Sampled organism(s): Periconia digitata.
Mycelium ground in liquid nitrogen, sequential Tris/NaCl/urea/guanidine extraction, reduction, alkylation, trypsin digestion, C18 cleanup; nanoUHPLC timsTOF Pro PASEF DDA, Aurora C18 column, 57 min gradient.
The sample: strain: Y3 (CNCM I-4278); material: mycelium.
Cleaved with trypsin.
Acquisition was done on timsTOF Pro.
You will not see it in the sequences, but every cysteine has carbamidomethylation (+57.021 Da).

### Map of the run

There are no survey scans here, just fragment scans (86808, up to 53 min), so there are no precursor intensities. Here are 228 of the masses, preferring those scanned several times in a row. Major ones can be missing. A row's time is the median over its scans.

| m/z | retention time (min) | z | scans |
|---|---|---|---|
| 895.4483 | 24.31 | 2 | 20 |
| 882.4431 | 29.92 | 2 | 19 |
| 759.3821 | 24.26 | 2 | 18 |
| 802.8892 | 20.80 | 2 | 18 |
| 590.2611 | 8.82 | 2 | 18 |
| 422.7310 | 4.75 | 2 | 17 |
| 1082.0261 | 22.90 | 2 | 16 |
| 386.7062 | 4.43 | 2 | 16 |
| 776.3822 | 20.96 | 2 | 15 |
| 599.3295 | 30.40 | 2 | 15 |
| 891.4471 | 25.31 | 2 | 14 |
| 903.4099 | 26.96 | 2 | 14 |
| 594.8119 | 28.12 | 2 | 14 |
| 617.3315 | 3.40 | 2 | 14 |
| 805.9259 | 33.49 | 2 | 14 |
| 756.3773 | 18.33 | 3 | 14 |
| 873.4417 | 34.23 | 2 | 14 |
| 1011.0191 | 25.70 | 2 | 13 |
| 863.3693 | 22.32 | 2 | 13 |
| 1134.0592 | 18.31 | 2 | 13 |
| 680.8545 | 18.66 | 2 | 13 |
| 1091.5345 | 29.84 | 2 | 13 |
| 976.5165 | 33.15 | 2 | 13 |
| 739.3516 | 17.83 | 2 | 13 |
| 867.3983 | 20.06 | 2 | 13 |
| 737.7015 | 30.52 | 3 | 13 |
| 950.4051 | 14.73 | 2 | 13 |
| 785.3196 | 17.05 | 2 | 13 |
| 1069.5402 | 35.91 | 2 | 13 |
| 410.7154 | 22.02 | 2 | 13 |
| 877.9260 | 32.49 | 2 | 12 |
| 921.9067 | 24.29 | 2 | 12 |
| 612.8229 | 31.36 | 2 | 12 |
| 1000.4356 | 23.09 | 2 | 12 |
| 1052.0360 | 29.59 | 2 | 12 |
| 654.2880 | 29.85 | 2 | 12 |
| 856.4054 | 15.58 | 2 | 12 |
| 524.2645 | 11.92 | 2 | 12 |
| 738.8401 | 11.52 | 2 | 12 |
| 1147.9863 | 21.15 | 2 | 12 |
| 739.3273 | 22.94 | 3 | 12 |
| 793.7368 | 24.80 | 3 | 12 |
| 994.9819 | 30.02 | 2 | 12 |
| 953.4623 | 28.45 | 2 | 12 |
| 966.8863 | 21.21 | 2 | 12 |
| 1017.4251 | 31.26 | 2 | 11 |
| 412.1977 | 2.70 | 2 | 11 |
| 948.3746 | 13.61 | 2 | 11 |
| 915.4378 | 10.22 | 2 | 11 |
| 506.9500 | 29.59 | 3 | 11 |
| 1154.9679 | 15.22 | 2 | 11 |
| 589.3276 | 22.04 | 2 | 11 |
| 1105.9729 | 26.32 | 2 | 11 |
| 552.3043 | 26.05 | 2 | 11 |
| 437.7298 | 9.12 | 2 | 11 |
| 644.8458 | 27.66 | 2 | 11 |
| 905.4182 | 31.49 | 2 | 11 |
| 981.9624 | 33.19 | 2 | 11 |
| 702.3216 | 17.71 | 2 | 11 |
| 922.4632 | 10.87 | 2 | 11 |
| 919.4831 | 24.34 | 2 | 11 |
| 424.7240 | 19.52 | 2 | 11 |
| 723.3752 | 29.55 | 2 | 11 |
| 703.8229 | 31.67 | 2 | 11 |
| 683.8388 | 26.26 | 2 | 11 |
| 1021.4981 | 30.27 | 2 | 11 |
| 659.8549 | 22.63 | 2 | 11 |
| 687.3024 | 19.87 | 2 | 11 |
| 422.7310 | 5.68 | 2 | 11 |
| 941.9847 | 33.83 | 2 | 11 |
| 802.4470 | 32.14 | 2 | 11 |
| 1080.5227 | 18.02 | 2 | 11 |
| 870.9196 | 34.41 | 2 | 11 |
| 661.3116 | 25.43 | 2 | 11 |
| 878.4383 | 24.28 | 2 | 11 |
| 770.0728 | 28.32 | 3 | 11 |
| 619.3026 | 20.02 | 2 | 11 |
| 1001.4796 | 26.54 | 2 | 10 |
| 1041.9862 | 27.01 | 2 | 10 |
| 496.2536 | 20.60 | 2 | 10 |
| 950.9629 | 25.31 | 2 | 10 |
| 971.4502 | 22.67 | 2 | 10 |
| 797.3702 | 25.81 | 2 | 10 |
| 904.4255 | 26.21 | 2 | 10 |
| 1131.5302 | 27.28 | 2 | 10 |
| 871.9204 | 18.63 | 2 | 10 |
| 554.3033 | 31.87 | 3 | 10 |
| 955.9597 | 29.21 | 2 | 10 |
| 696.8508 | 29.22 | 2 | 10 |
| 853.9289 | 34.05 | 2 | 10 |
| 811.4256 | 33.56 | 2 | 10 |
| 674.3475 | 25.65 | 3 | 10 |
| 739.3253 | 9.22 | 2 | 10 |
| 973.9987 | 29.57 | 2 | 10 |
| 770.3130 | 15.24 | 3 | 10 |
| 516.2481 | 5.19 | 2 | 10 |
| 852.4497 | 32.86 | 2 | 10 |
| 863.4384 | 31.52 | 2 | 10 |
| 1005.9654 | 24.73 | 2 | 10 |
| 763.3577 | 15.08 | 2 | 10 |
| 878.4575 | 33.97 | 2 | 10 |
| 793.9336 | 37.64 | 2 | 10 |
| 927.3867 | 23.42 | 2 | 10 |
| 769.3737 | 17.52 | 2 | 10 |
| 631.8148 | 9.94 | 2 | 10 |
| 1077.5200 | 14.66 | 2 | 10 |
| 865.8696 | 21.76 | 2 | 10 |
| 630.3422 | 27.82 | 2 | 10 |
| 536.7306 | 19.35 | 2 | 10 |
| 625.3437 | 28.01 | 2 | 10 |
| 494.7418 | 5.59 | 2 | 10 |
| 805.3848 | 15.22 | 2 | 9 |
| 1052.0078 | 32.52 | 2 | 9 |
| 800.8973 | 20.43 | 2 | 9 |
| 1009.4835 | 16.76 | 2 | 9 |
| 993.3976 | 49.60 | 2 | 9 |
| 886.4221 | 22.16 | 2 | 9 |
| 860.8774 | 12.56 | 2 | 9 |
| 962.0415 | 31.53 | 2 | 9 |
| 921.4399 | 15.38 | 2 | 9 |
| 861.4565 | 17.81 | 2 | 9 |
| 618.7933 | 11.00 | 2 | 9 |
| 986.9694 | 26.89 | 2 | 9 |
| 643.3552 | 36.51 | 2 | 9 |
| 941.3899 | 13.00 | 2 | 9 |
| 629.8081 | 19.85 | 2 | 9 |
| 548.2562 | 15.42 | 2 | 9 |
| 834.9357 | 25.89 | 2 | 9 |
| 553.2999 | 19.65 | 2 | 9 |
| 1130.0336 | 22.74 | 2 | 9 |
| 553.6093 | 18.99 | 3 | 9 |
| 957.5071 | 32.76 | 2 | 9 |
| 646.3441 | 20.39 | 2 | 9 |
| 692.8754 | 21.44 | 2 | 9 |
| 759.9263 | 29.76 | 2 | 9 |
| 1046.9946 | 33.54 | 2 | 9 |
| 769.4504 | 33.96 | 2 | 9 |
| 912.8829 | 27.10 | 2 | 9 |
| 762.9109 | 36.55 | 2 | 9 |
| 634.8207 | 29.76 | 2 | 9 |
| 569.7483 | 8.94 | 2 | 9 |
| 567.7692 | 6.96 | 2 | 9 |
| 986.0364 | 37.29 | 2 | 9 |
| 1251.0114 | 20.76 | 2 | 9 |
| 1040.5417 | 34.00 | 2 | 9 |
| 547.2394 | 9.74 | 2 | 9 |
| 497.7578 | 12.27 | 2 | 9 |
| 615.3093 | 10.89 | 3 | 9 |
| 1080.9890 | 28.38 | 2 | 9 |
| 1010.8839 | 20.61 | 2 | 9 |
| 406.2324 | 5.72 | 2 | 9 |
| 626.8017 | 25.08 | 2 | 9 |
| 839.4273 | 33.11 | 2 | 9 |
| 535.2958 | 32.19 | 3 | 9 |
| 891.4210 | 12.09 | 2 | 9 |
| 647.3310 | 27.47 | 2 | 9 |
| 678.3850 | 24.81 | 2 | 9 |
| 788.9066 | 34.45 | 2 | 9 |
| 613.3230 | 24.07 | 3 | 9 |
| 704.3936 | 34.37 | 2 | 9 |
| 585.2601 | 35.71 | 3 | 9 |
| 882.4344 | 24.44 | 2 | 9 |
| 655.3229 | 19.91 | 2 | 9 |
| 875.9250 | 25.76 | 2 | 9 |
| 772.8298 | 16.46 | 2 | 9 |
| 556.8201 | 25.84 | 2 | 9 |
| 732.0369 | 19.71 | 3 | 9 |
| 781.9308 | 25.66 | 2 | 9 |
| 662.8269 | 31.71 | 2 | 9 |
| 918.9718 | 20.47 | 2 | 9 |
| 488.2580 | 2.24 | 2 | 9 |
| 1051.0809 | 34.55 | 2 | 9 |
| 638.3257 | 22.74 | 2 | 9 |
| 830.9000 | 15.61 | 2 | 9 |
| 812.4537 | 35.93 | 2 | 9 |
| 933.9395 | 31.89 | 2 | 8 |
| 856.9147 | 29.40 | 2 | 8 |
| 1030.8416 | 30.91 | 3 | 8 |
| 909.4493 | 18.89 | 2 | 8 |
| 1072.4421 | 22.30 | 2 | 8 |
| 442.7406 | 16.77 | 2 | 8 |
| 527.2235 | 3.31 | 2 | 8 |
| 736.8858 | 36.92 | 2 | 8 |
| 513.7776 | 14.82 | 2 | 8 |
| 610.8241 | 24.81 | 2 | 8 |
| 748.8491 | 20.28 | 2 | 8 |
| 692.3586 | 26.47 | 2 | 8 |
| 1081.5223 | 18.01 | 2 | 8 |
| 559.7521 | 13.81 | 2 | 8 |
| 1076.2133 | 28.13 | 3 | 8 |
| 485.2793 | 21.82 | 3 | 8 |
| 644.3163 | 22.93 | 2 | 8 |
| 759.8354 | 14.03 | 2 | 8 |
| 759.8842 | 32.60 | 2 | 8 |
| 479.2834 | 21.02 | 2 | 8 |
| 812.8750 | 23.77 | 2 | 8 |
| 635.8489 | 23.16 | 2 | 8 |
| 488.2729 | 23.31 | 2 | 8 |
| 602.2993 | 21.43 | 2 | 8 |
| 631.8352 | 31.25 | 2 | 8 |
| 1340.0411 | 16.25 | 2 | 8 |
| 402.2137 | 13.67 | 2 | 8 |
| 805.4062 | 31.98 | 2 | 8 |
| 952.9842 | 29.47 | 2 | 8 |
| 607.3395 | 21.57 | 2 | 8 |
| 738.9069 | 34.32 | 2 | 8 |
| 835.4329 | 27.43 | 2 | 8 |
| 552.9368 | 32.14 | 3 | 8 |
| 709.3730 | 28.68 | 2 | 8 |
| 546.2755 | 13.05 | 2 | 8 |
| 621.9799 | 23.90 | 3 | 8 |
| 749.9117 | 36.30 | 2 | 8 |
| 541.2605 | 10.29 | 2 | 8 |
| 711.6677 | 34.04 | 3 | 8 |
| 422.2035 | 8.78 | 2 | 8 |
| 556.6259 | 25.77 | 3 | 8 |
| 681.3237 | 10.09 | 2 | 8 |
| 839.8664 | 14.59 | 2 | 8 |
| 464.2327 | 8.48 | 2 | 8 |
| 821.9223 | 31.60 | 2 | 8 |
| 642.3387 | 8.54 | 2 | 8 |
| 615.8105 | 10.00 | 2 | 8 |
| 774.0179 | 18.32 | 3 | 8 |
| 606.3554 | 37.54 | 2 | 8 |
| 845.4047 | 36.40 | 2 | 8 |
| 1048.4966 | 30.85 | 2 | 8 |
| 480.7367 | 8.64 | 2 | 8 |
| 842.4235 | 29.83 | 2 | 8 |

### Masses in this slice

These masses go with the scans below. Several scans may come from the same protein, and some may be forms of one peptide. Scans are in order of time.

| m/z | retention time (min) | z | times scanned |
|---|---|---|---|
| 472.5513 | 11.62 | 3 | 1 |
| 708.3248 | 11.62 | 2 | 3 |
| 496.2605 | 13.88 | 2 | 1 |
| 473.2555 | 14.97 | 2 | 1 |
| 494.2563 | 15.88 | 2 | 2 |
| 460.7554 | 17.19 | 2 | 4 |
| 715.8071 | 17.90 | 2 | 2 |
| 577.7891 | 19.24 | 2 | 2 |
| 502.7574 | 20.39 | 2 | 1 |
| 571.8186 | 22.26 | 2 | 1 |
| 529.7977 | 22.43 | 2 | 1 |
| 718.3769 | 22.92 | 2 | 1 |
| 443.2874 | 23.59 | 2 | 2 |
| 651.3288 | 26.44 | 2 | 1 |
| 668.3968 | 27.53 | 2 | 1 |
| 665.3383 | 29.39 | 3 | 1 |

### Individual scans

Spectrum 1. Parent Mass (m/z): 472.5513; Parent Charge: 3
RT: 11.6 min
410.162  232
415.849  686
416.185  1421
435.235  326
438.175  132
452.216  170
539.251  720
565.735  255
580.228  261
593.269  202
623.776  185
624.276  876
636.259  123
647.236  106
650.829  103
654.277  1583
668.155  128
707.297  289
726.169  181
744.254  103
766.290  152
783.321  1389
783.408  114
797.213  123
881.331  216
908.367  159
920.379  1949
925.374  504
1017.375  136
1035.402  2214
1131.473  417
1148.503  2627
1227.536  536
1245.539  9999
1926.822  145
Possible peptides: {"AVPLDHEDSNYR": "99%"}
Source protein: 6-phosphogluconolactonase (PDIGIT_LOCUS8938, A0A9W4UJJ0)
Fragment assignments: 415.85 y10^3+, 452.22 y3, 539.25 y4, 565.74 y9-H2O^2+, 654.28 y5, 707.30 internal PLDHED, 766.29 y6-NH3, 783.32 y6, 920.38 y7, 1035.40 y8, 1131.47 y9-NH3, 1227.54 y10-H2O, 1245.54 y10

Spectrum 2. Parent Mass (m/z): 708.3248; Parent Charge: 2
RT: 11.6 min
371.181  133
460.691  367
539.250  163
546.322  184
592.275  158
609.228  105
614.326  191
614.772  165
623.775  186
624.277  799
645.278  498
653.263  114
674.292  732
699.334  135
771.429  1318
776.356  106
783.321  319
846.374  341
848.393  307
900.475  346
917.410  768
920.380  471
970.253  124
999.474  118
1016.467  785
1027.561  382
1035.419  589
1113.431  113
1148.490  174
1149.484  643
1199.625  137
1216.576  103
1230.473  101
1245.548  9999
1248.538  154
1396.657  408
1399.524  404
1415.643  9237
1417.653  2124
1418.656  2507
The same neutral mass as scan 1, at another charge and at about the same time. Shared peaks include that scan's y4, y6, y7, y8 and y10.
Possible peptides: {"AVPLDHEDSNYR": "99%"}
Source protein: 6-phosphogluconolactonase (PDIGIT_LOCUS8938, A0A9W4UJJ0)
Fragment assignments: 460.69 y7^2+, 539.25 y4, 614.77 y10-NH3^2+, 699.33 precursor-H2O^2+, 783.32 y6, 920.38 y7, 1035.42 y8, 1148.49 y9, 1245.55 y10, 1415.64 precursor

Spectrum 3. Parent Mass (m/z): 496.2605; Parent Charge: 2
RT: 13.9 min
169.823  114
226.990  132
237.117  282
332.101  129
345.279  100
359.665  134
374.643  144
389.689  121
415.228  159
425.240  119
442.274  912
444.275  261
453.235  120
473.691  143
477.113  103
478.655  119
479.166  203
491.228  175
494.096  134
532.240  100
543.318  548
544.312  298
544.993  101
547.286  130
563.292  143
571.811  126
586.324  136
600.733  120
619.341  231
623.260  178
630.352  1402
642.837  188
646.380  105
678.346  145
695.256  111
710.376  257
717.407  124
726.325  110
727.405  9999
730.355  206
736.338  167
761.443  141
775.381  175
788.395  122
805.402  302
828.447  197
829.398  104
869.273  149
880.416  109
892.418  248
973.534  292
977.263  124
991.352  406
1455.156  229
Possible peptides: {"YTPSTPIGR": "99%"}
Source protein: asparaginase (PDIGIT_LOCUS1742, A0A9W4U5G2)
Fragment assignments: 442.27 y4, 532.24 b5-H2O, 543.32 y5, 630.35 y6, 710.38 y7-NH3, 727.41 y7, 828.45 y8

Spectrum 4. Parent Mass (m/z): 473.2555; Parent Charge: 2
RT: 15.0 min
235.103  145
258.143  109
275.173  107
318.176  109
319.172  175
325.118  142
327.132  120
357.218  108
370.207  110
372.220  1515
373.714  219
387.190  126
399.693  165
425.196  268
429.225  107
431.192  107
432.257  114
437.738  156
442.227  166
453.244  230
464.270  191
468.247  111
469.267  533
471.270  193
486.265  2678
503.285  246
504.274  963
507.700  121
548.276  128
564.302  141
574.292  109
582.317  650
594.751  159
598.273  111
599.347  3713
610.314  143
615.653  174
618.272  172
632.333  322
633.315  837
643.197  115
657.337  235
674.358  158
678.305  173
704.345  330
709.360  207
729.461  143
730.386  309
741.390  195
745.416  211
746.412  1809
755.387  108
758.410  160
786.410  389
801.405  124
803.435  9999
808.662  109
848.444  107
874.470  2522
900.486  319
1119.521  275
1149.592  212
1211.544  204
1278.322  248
Possible peptides: {"AAGFLNPQK": "99%"}
Source protein: asparaginase (PDIGIT_LOCUS1742, A0A9W4U5G2)
Fragment assignments: 258.14 y2-NH3, 275.17 y2, 318.18 internal GFL, 372.22 y3, 373.71 y6^2+, 429.23 y8-NH3^2+, 437.74 y8^2+, 453.24 internal LNPQ, 486.27 y4, 574.29 b6, 582.32 y5-NH3, 599.35 y5, 746.41 y6, 786.41 y7-NH3, 803.44 y7, 874.47 y8

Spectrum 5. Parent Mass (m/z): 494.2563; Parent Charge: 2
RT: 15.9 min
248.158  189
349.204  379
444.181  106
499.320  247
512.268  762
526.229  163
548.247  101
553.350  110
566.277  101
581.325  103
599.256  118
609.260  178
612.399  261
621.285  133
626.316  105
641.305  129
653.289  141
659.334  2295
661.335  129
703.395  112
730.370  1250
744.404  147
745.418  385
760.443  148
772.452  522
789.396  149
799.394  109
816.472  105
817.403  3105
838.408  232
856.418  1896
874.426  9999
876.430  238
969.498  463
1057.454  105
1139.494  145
Possible peptides: {"IGSAFYTTK": "99%"}
Source protein: asparaginase (PDIGIT_LOCUS1742, A0A9W4U5G2)
Fragment assignments: 248.16 y2, 349.20 y3, 512.27 y4, 659.33 y5, 730.37 y6, 799.39 y7-H2O, 817.40 y7, 856.42 y8-H2O, 874.43 y8

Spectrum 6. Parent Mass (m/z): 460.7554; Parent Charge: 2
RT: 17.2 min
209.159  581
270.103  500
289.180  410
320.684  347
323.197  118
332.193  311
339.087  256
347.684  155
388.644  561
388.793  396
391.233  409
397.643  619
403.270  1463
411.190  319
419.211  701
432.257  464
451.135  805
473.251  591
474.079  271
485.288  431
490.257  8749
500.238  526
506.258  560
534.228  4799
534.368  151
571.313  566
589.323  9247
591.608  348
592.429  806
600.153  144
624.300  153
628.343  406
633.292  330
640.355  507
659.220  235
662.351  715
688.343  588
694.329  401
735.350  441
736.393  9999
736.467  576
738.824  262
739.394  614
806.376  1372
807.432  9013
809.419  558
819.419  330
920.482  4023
Possible peptides: {"IAFVATGGGK": "85%"}
Source protein: 6-phosphogluconolactonase (PDIGIT_LOCUS8938, A0A9W4UJJ0)
Fragment assignments: 332.19 b3, 490.26 y6, 571.31 y7-H2O, 589.32 y7, 736.39 y8, 807.43 y9

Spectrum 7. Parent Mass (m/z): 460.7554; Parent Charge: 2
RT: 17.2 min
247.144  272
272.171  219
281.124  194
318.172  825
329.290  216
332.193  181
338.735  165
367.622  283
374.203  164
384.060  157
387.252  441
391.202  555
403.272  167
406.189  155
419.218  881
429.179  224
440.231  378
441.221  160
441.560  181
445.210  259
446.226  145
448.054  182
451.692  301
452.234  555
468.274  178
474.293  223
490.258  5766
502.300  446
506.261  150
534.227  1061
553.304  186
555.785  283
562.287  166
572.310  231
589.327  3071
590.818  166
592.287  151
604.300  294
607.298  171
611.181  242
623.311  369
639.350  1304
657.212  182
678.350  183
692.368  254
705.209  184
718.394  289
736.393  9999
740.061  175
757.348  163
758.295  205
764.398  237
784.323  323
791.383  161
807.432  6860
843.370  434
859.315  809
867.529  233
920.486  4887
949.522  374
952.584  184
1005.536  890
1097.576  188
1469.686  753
Same precursor as scan 6 and at about the same time. Recurring here: that scan's b3, y6, y7, y8 and y9.
Possible peptides: {"IAFVATGGGK": "99%"}
Source protein: 6-phosphogluconolactonase (PDIGIT_LOCUS8938, A0A9W4UJJ0)
Fragment assignments: 247.14 internal FV, 318.17 y4, 332.19 b3, 419.22 y5, 490.26 y6, 502.30 b5, 572.31 y7-NH3, 589.33 y7, 718.39 y8-H2O, 736.39 y8, 807.43 y9

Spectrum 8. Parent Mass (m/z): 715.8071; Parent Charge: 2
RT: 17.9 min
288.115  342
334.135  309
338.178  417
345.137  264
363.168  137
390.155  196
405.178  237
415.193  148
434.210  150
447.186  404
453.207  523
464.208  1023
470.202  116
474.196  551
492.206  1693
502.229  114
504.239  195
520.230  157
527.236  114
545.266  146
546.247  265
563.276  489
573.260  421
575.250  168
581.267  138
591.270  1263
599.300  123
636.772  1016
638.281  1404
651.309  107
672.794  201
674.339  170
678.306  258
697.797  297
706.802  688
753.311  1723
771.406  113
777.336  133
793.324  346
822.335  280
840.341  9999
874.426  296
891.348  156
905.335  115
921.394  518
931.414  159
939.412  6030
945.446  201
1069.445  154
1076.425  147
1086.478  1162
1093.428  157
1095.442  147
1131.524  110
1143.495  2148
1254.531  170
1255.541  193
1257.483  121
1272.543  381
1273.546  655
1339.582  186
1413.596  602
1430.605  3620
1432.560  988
Possible peptides: {"SAEGFVSDGQDYR": "99%"}
Source protein: asparaginase (PDIGIT_LOCUS1742, A0A9W4U5G2)
Fragment assignments: 288.12 b3, 334.14 internal EGF, 338.18 y2, 345.14 b4, 453.21 y3, 464.21 a5, 470.20 y8^2+, 474.20 b5-H2O, 492.21 b5, 563.28 a6, 573.26 b6-H2O, 581.27 y4, 591.27 b6, 636.77 y11^2+, 638.28 y5, 678.31 b7, 706.80 precursor-H2O^2+, 753.31 y6, 793.32 b8, 822.34 y7-H2O, 840.34 y7, 921.39 y8-H2O, 939.41 y8, 1069.45 y9-NH3, 1076.43 b11-NH3, 1086.48 y9, 1093.43 b11, 1143.50 y10, 1254.53 y11-H2O, 1255.54 y11-H2O isotope, 1272.54 y11, 1430.61 precursor

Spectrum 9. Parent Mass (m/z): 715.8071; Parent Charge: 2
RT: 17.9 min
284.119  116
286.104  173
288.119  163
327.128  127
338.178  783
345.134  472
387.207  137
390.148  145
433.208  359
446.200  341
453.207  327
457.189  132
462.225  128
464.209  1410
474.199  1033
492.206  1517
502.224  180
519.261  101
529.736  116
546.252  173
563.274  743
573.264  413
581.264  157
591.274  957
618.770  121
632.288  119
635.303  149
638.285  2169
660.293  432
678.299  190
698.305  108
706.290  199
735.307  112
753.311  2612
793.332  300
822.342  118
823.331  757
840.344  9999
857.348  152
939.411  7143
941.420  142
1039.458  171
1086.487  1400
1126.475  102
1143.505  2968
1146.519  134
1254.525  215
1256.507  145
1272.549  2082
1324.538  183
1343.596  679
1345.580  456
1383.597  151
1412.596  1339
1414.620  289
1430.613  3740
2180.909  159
The same precursor as scan 8 and at about the same time. Recurring here: scan 8's y4, y5, y6, y7, y8, y9, y10 and y11.
Possible peptides: {"SAEGFVSDGQDYR": "99%"}
Source protein: asparaginase (PDIGIT_LOCUS1742, A0A9W4U5G2)
Fragment assignments: 288.12 b3, 327.13 b4-H2O, 338.18 y2, 345.13 b4, 433.21 internal EGFV, 453.21 y3, 464.21 a5, 474.20 b5-H2O, 492.21 b5, 573.26 b6-H2O, 581.26 y4, 591.27 b6, 638.29 y5, 660.29 b7-H2O, 678.30 b7, 735.31 y6-H2O, 753.31 y6, 793.33 b8, 822.34 y7-H2O, 823.33 y7-NH3, 840.34 y7, 939.41 y8, 1086.49 y9, 1126.48 y10-NH3, 1143.51 y10, 1254.53 y11-H2O, 1256.51 b12, 1272.55 y11, 1343.60 y12, 1430.61 precursor

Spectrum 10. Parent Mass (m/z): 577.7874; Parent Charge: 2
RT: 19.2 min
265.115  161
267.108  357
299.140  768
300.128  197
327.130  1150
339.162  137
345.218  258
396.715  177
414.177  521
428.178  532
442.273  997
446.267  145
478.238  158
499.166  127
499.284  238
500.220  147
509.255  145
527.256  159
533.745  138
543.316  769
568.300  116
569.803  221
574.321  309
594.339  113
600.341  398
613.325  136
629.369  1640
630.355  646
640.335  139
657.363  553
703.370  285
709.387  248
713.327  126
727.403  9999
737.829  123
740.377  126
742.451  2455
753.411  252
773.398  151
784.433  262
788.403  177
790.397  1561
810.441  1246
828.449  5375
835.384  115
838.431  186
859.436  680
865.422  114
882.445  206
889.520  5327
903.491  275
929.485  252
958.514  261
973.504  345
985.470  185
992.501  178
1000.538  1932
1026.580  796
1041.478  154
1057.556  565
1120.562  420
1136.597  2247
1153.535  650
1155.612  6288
Relative to scan 3, the neutral mass is about 163.05 Da heavier. The peaks in common include that scan's y4, y5, y6, y7 and y8.
Possible peptides: {"YYTPSTPIGR": "99%"}
Source protein: asparaginase (PDIGIT_LOCUS1742, A0A9W4U5G2)
Fragment assignments: 265.12 internal YT, 299.14 a2, 327.13 b2, 345.22 y3, 428.18 b3, 442.27 y4, 543.32 y5, 613.33 y6-NH3, 630.36 y6, 709.39 y7-H2O, 727.40 y7, 810.44 y8-H2O, 828.45 y8, 973.50 y9-H2O

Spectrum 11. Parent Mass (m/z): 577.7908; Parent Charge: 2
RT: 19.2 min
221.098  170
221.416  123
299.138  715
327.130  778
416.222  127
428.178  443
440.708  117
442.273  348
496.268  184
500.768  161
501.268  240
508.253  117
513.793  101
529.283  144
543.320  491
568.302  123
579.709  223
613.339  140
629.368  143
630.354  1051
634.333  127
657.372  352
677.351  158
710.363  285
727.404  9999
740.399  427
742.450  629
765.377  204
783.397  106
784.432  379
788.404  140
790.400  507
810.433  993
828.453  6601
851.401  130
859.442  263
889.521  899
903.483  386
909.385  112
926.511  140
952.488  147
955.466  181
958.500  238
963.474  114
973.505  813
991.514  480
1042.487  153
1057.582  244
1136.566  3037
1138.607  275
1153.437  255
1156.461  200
The same precursor as scan 10 and at about the same time. Shared peaks include scan 10's b2, b3, y4, y5, y6, y7 and y8.
Possible peptides: {"YYTPSTPIGR": "99%"}
Source protein: asparaginase (PDIGIT_LOCUS1742, A0A9W4U5G2)
Fragment assignments: 299.14 a2, 327.13 b2, 428.18 b3, 442.27 y4, 543.32 y5, 630.35 y6, 727.40 y7, 810.43 y8-H2O, 828.45 y8, 973.51 y9-H2O, 991.51 y9

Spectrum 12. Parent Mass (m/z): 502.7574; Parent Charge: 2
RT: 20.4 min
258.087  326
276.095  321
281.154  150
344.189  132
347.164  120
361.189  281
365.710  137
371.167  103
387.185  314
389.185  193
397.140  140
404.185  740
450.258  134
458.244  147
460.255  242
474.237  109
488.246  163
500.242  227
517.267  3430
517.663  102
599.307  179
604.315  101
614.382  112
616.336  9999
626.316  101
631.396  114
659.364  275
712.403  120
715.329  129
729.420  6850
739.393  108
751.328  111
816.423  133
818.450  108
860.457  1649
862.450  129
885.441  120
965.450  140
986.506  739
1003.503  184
Possible peptides: {"GSMIVLNDR": "99%"}
Source protein: asparaginase (PDIGIT_LOCUS1742, A0A9W4U5G2)
Fragment assignments: 258.09 b3-H2O, 276.10 b3, 361.19 a4, 371.17 b4-H2O, 389.19 b4, 404.19 y3, 460.26 a5, 488.25 b5, 500.24 y4-NH3, 517.27 y4, 599.31 y5-NH3, 616.34 y5, 729.42 y6, 860.46 y7

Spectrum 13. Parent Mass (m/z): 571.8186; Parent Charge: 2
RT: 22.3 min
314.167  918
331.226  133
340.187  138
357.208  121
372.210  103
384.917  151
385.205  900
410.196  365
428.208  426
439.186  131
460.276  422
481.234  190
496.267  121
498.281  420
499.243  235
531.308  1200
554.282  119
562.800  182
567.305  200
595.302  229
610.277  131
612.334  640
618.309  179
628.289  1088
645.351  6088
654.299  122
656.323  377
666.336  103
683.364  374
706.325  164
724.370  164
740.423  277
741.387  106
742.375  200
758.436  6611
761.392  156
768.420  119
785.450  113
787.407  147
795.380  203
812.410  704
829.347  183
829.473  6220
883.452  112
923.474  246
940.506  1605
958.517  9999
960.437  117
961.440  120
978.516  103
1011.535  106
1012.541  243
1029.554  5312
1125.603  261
Possible peptides: {"LAEAINAELAK": "99%"}
Source protein: asparaginase (PDIGIT_LOCUS1742, A0A9W4U5G2)
Fragment assignments: 314.17 b3, 331.23 y3, 357.21 a4, 385.21 b4, 428.21 internal EAIN, 460.28 y4, 498.28 b5, 531.31 y5, 595.30 b6-NH3, 612.33 b6, 645.35 y6, 666.34 b7-NH3, 683.36 b7, 740.42 y7-H2O, 758.44 y7, 795.38 b8-NH3, 812.41 b8, 829.47 y8, 940.51 y9-H2O, 958.52 y9, 978.52 b10-H2O, 1011.54 y10-H2O, 1012.54 y10-NH3, 1029.55 y10

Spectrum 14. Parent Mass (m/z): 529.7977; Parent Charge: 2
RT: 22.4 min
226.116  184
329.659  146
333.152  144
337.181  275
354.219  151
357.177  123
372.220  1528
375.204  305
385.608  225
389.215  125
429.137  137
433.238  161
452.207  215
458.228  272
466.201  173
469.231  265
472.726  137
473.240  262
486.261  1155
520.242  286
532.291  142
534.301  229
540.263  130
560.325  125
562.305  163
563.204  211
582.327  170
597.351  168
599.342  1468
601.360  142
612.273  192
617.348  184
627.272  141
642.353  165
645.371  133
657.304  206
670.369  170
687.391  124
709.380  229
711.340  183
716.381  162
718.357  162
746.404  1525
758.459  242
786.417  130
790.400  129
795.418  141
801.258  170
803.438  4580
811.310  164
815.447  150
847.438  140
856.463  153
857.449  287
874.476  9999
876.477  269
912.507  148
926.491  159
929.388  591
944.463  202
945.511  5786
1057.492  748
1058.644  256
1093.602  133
Compared with scan 4, this peptide measures about 113.08 Da heavier. Recurring here: that scan's y3, y4, y5, y7 and y8. Shifted by that mass: scan 4's b6 to 687.39 (b7 here).
Possible peptides: {"IAAGFLNPQK": "99%"}
Source protein: asparaginase (PDIGIT_LOCUS1742, A0A9W4U5G2)
Fragment assignments: 226.12 internal PQ, 372.22 y3, 375.20 internal FLN, 389.22 internal AGFL, 486.26 y4, 582.33 y5-NH3, 599.34 y5, 670.37 b7-NH3, 687.39 b7, 786.42 y7-NH3, 803.44 y7, 857.45 y8-NH3, 874.48 y8, 912.51 b9, 945.51 y9

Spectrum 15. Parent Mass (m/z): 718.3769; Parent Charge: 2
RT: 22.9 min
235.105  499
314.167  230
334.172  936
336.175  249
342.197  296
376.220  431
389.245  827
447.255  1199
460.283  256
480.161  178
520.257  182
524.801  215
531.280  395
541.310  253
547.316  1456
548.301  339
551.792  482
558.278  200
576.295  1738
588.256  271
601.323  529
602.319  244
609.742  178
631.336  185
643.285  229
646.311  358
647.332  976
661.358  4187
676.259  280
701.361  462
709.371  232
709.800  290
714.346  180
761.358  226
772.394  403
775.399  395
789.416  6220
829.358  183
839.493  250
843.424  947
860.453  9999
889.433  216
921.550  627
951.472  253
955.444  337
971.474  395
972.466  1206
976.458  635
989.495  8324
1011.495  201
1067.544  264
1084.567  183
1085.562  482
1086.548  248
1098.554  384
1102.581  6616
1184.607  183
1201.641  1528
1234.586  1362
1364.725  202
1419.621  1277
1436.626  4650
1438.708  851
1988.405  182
Possible peptides: {"AYVLEAQNSALTR": "99%"}
Source protein: 6-phosphogluconolactonase (PDIGIT_LOCUS8938, A0A9W4UJJ0)
Fragment assignments: 235.11 b2, 314.17 internal LEA, 334.17 b3, 342.20 internal VLE, 376.22 internal YVL, 389.25 y3, 447.26 b4, 460.28 y4, 547.32 y5, 548.30 a5, 551.79 y10^2+, 558.28 b5-H2O, 576.30 b5, 601.32 y11^2+, 647.33 b6, 661.36 y6, 709.37 precursor-H2O^2+, 772.39 y7-NH3, 775.40 b7, 789.42 y7, 843.42 y8-NH3, 860.45 y8, 889.43 b8, 971.47 y9-H2O, 972.47 y9-NH3, 976.46 b9, 989.50 y9, 1084.57 y10-H2O, 1085.56 y10-NH3, 1102.58 y10, 1184.61 y11-NH3, 1201.64 y11, 1364.73 y12

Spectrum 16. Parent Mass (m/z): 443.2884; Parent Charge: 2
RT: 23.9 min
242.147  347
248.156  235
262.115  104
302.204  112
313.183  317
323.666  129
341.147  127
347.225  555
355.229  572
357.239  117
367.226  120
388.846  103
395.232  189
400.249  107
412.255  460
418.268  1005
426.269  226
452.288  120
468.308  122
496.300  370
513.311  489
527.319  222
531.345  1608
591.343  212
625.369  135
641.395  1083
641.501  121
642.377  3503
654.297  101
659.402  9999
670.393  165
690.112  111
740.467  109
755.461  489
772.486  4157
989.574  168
Possible peptides: {"LLQLAVTK": "99%"}
Source protein: asparaginase (PDIGIT_LOCUS1742, A0A9W4U5G2)
Fragment assignments: 242.15 internal LQ, 248.16 y2, 313.18 internal QLA, 347.23 y3, 355.23 b3, 400.25 y4-H2O, 426.27 internal LQLA, 468.31 b4, 531.35 y5, 641.40 y6-H2O, 642.38 y6-NH3, 659.40 y6, 755.46 y7-NH3, 772.49 y7

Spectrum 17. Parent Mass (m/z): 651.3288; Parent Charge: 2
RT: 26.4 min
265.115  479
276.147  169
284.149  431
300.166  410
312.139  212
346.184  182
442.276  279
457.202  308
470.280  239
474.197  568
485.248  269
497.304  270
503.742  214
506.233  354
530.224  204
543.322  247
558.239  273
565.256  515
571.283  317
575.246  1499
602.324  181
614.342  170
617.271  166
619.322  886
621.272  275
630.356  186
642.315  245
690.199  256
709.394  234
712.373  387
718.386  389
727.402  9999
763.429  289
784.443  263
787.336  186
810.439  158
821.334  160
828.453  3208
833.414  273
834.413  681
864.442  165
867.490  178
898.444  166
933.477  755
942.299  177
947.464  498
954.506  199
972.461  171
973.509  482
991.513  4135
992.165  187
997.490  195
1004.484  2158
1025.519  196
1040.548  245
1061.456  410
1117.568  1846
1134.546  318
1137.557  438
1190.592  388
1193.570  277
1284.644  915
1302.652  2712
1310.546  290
Relative to scan 11, the neutral mass is about 147.08 Da heavier. The peaks in common include scan 11's y4, y5, y6, y7, y8 and y9. Shifted by that mass: scan 11's b2 to 474.20 (b3 here), b3 to 575.25 (b4 here).
Possible peptides: {"FYYTPSTPIGR": "99%"}
Source protein: asparaginase (PDIGIT_LOCUS1742, A0A9W4U5G2)
Fragment assignments: 265.12 internal YT, 442.28 y4, 474.20 b3, 543.32 y5, 575.25 b4, 630.36 y6, 642.32 precursor-H2O^2+, 709.39 y7-H2O, 727.40 y7, 810.44 y8-H2O, 828.45 y8, 973.51 y9-H2O, 991.51 y9, 1137.56 y10-NH3

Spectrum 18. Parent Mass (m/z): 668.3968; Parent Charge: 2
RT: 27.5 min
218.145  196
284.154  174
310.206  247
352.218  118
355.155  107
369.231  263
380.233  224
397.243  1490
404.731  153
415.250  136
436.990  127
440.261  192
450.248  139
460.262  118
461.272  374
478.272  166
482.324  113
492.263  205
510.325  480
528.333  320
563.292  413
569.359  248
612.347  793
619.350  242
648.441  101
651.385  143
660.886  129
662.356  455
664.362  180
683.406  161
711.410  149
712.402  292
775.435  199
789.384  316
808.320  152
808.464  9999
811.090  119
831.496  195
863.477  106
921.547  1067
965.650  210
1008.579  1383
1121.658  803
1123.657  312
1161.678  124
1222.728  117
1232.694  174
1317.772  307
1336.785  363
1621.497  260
Possible peptides: {"ITLSLPVATHGVK": "99%"}
Source protein: 6-phosphogluconolactonase (PDIGIT_LOCUS8938, A0A9W4UJJ0)
Fragment assignments: 310.21 b3-H2O, 397.24 b4-H2O, 404.73 y8^2+, 415.25 b4, 440.26 y4, 461.27 y9^2+, 510.33 b5-H2O, 528.33 b5, 563.29 internal PVATHG, 612.35 y6, 711.41 y7, 808.46 y8, 921.55 y9, 1008.58 y10, 1121.66 y11, 1222.73 y12

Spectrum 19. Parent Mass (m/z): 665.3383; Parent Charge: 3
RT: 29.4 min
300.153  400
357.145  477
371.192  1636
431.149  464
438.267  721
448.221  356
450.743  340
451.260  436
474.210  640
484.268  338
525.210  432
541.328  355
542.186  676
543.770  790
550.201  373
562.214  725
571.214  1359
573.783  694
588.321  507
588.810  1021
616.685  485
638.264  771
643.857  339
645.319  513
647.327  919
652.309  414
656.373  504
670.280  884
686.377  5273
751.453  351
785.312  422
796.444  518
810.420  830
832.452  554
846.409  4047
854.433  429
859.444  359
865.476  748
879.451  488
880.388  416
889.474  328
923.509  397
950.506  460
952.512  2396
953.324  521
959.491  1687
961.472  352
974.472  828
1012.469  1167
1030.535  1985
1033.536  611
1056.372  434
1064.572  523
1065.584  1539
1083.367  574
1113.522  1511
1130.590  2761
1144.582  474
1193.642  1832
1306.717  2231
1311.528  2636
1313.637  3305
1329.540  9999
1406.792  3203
Possible peptides: {"ESDAWVLQISDSPKPPPK": "90%"}
Source protein: 6-phosphogluconolactonase (PDIGIT_LOCUS8938, A0A9W4UJJ0)
Fragment assignments: 438.27 y4, 571.21 b5-H2O, 588.32 y11-H2O^2+, 588.81 y11-NH3^2+, 670.28 b6-H2O, 796.44 y14^2+, 865.48 y8, 889.47 y16^2+, 952.51 y9, 1065.58 y10, 1193.64 y11, 1306.72 y12

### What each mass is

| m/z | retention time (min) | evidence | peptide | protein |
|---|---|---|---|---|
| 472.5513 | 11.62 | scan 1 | AVPLDHEDSNYR | 6-phosphogluconolactonase (A0A9W4UJJ0) |
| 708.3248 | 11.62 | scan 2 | AVPLDHEDSNYR | 6-phosphogluconolactonase (A0A9W4UJJ0) |
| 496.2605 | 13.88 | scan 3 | YTPSTPIGR | asparaginase (A0A9W4U5G2) |
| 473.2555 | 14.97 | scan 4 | AAGFLNPQK | asparaginase (A0A9W4U5G2) |
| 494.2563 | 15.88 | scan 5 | IGSAFYTTK | asparaginase (A0A9W4U5G2) |
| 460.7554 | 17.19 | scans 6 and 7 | IAFVATGGGK | 6-phosphogluconolactonase (A0A9W4UJJ0) |
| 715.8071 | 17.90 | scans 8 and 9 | SAEGFVSDGQDYR | asparaginase (A0A9W4U5G2) |
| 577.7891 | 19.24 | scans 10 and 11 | YYTPSTPIGR | asparaginase (A0A9W4U5G2) |
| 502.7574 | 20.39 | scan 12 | GSMIVLNDR | asparaginase (A0A9W4U5G2) |
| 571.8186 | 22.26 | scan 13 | LAEAINAELAK | asparaginase (A0A9W4U5G2) |
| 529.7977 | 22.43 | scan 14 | IAAGFLNPQK | asparaginase (A0A9W4U5G2) |
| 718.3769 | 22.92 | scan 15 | AYVLEAQNSALTR | 6-phosphogluconolactonase (A0A9W4UJJ0) |
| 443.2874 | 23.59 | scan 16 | LLQLAVTK | asparaginase (A0A9W4U5G2) |
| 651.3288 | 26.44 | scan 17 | FYYTPSTPIGR | asparaginase (A0A9W4U5G2) |
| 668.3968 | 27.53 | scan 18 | ITLSLPVATHGVK | 6-phosphogluconolactonase (A0A9W4UJJ0) |
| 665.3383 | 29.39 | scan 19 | ESDAWVLQISDSPKPPPK | 6-phosphogluconolactonase (A0A9W4UJJ0) |

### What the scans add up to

- Scans 1, 2, 6, 7, 15, 18 and 19: 5 peptides of 6-phosphogluconolactonase (PDIGIT_LOCUS8938, A0A9W4UJJ0). These scans cover residues 22-34, 81-92, 173-190 and 192-214 of its 264 residues.
- Scans 3, 4, 5, 8, 9, 10, 11, 12, 13, 14, 16 and 17: 10 peptides of asparaginase (PDIGIT_LOCUS1742, A0A9W4U5G2). These scans cover residues 112-122, 190-207, 234-244, 318-340 and 344-351 of its 369 residues.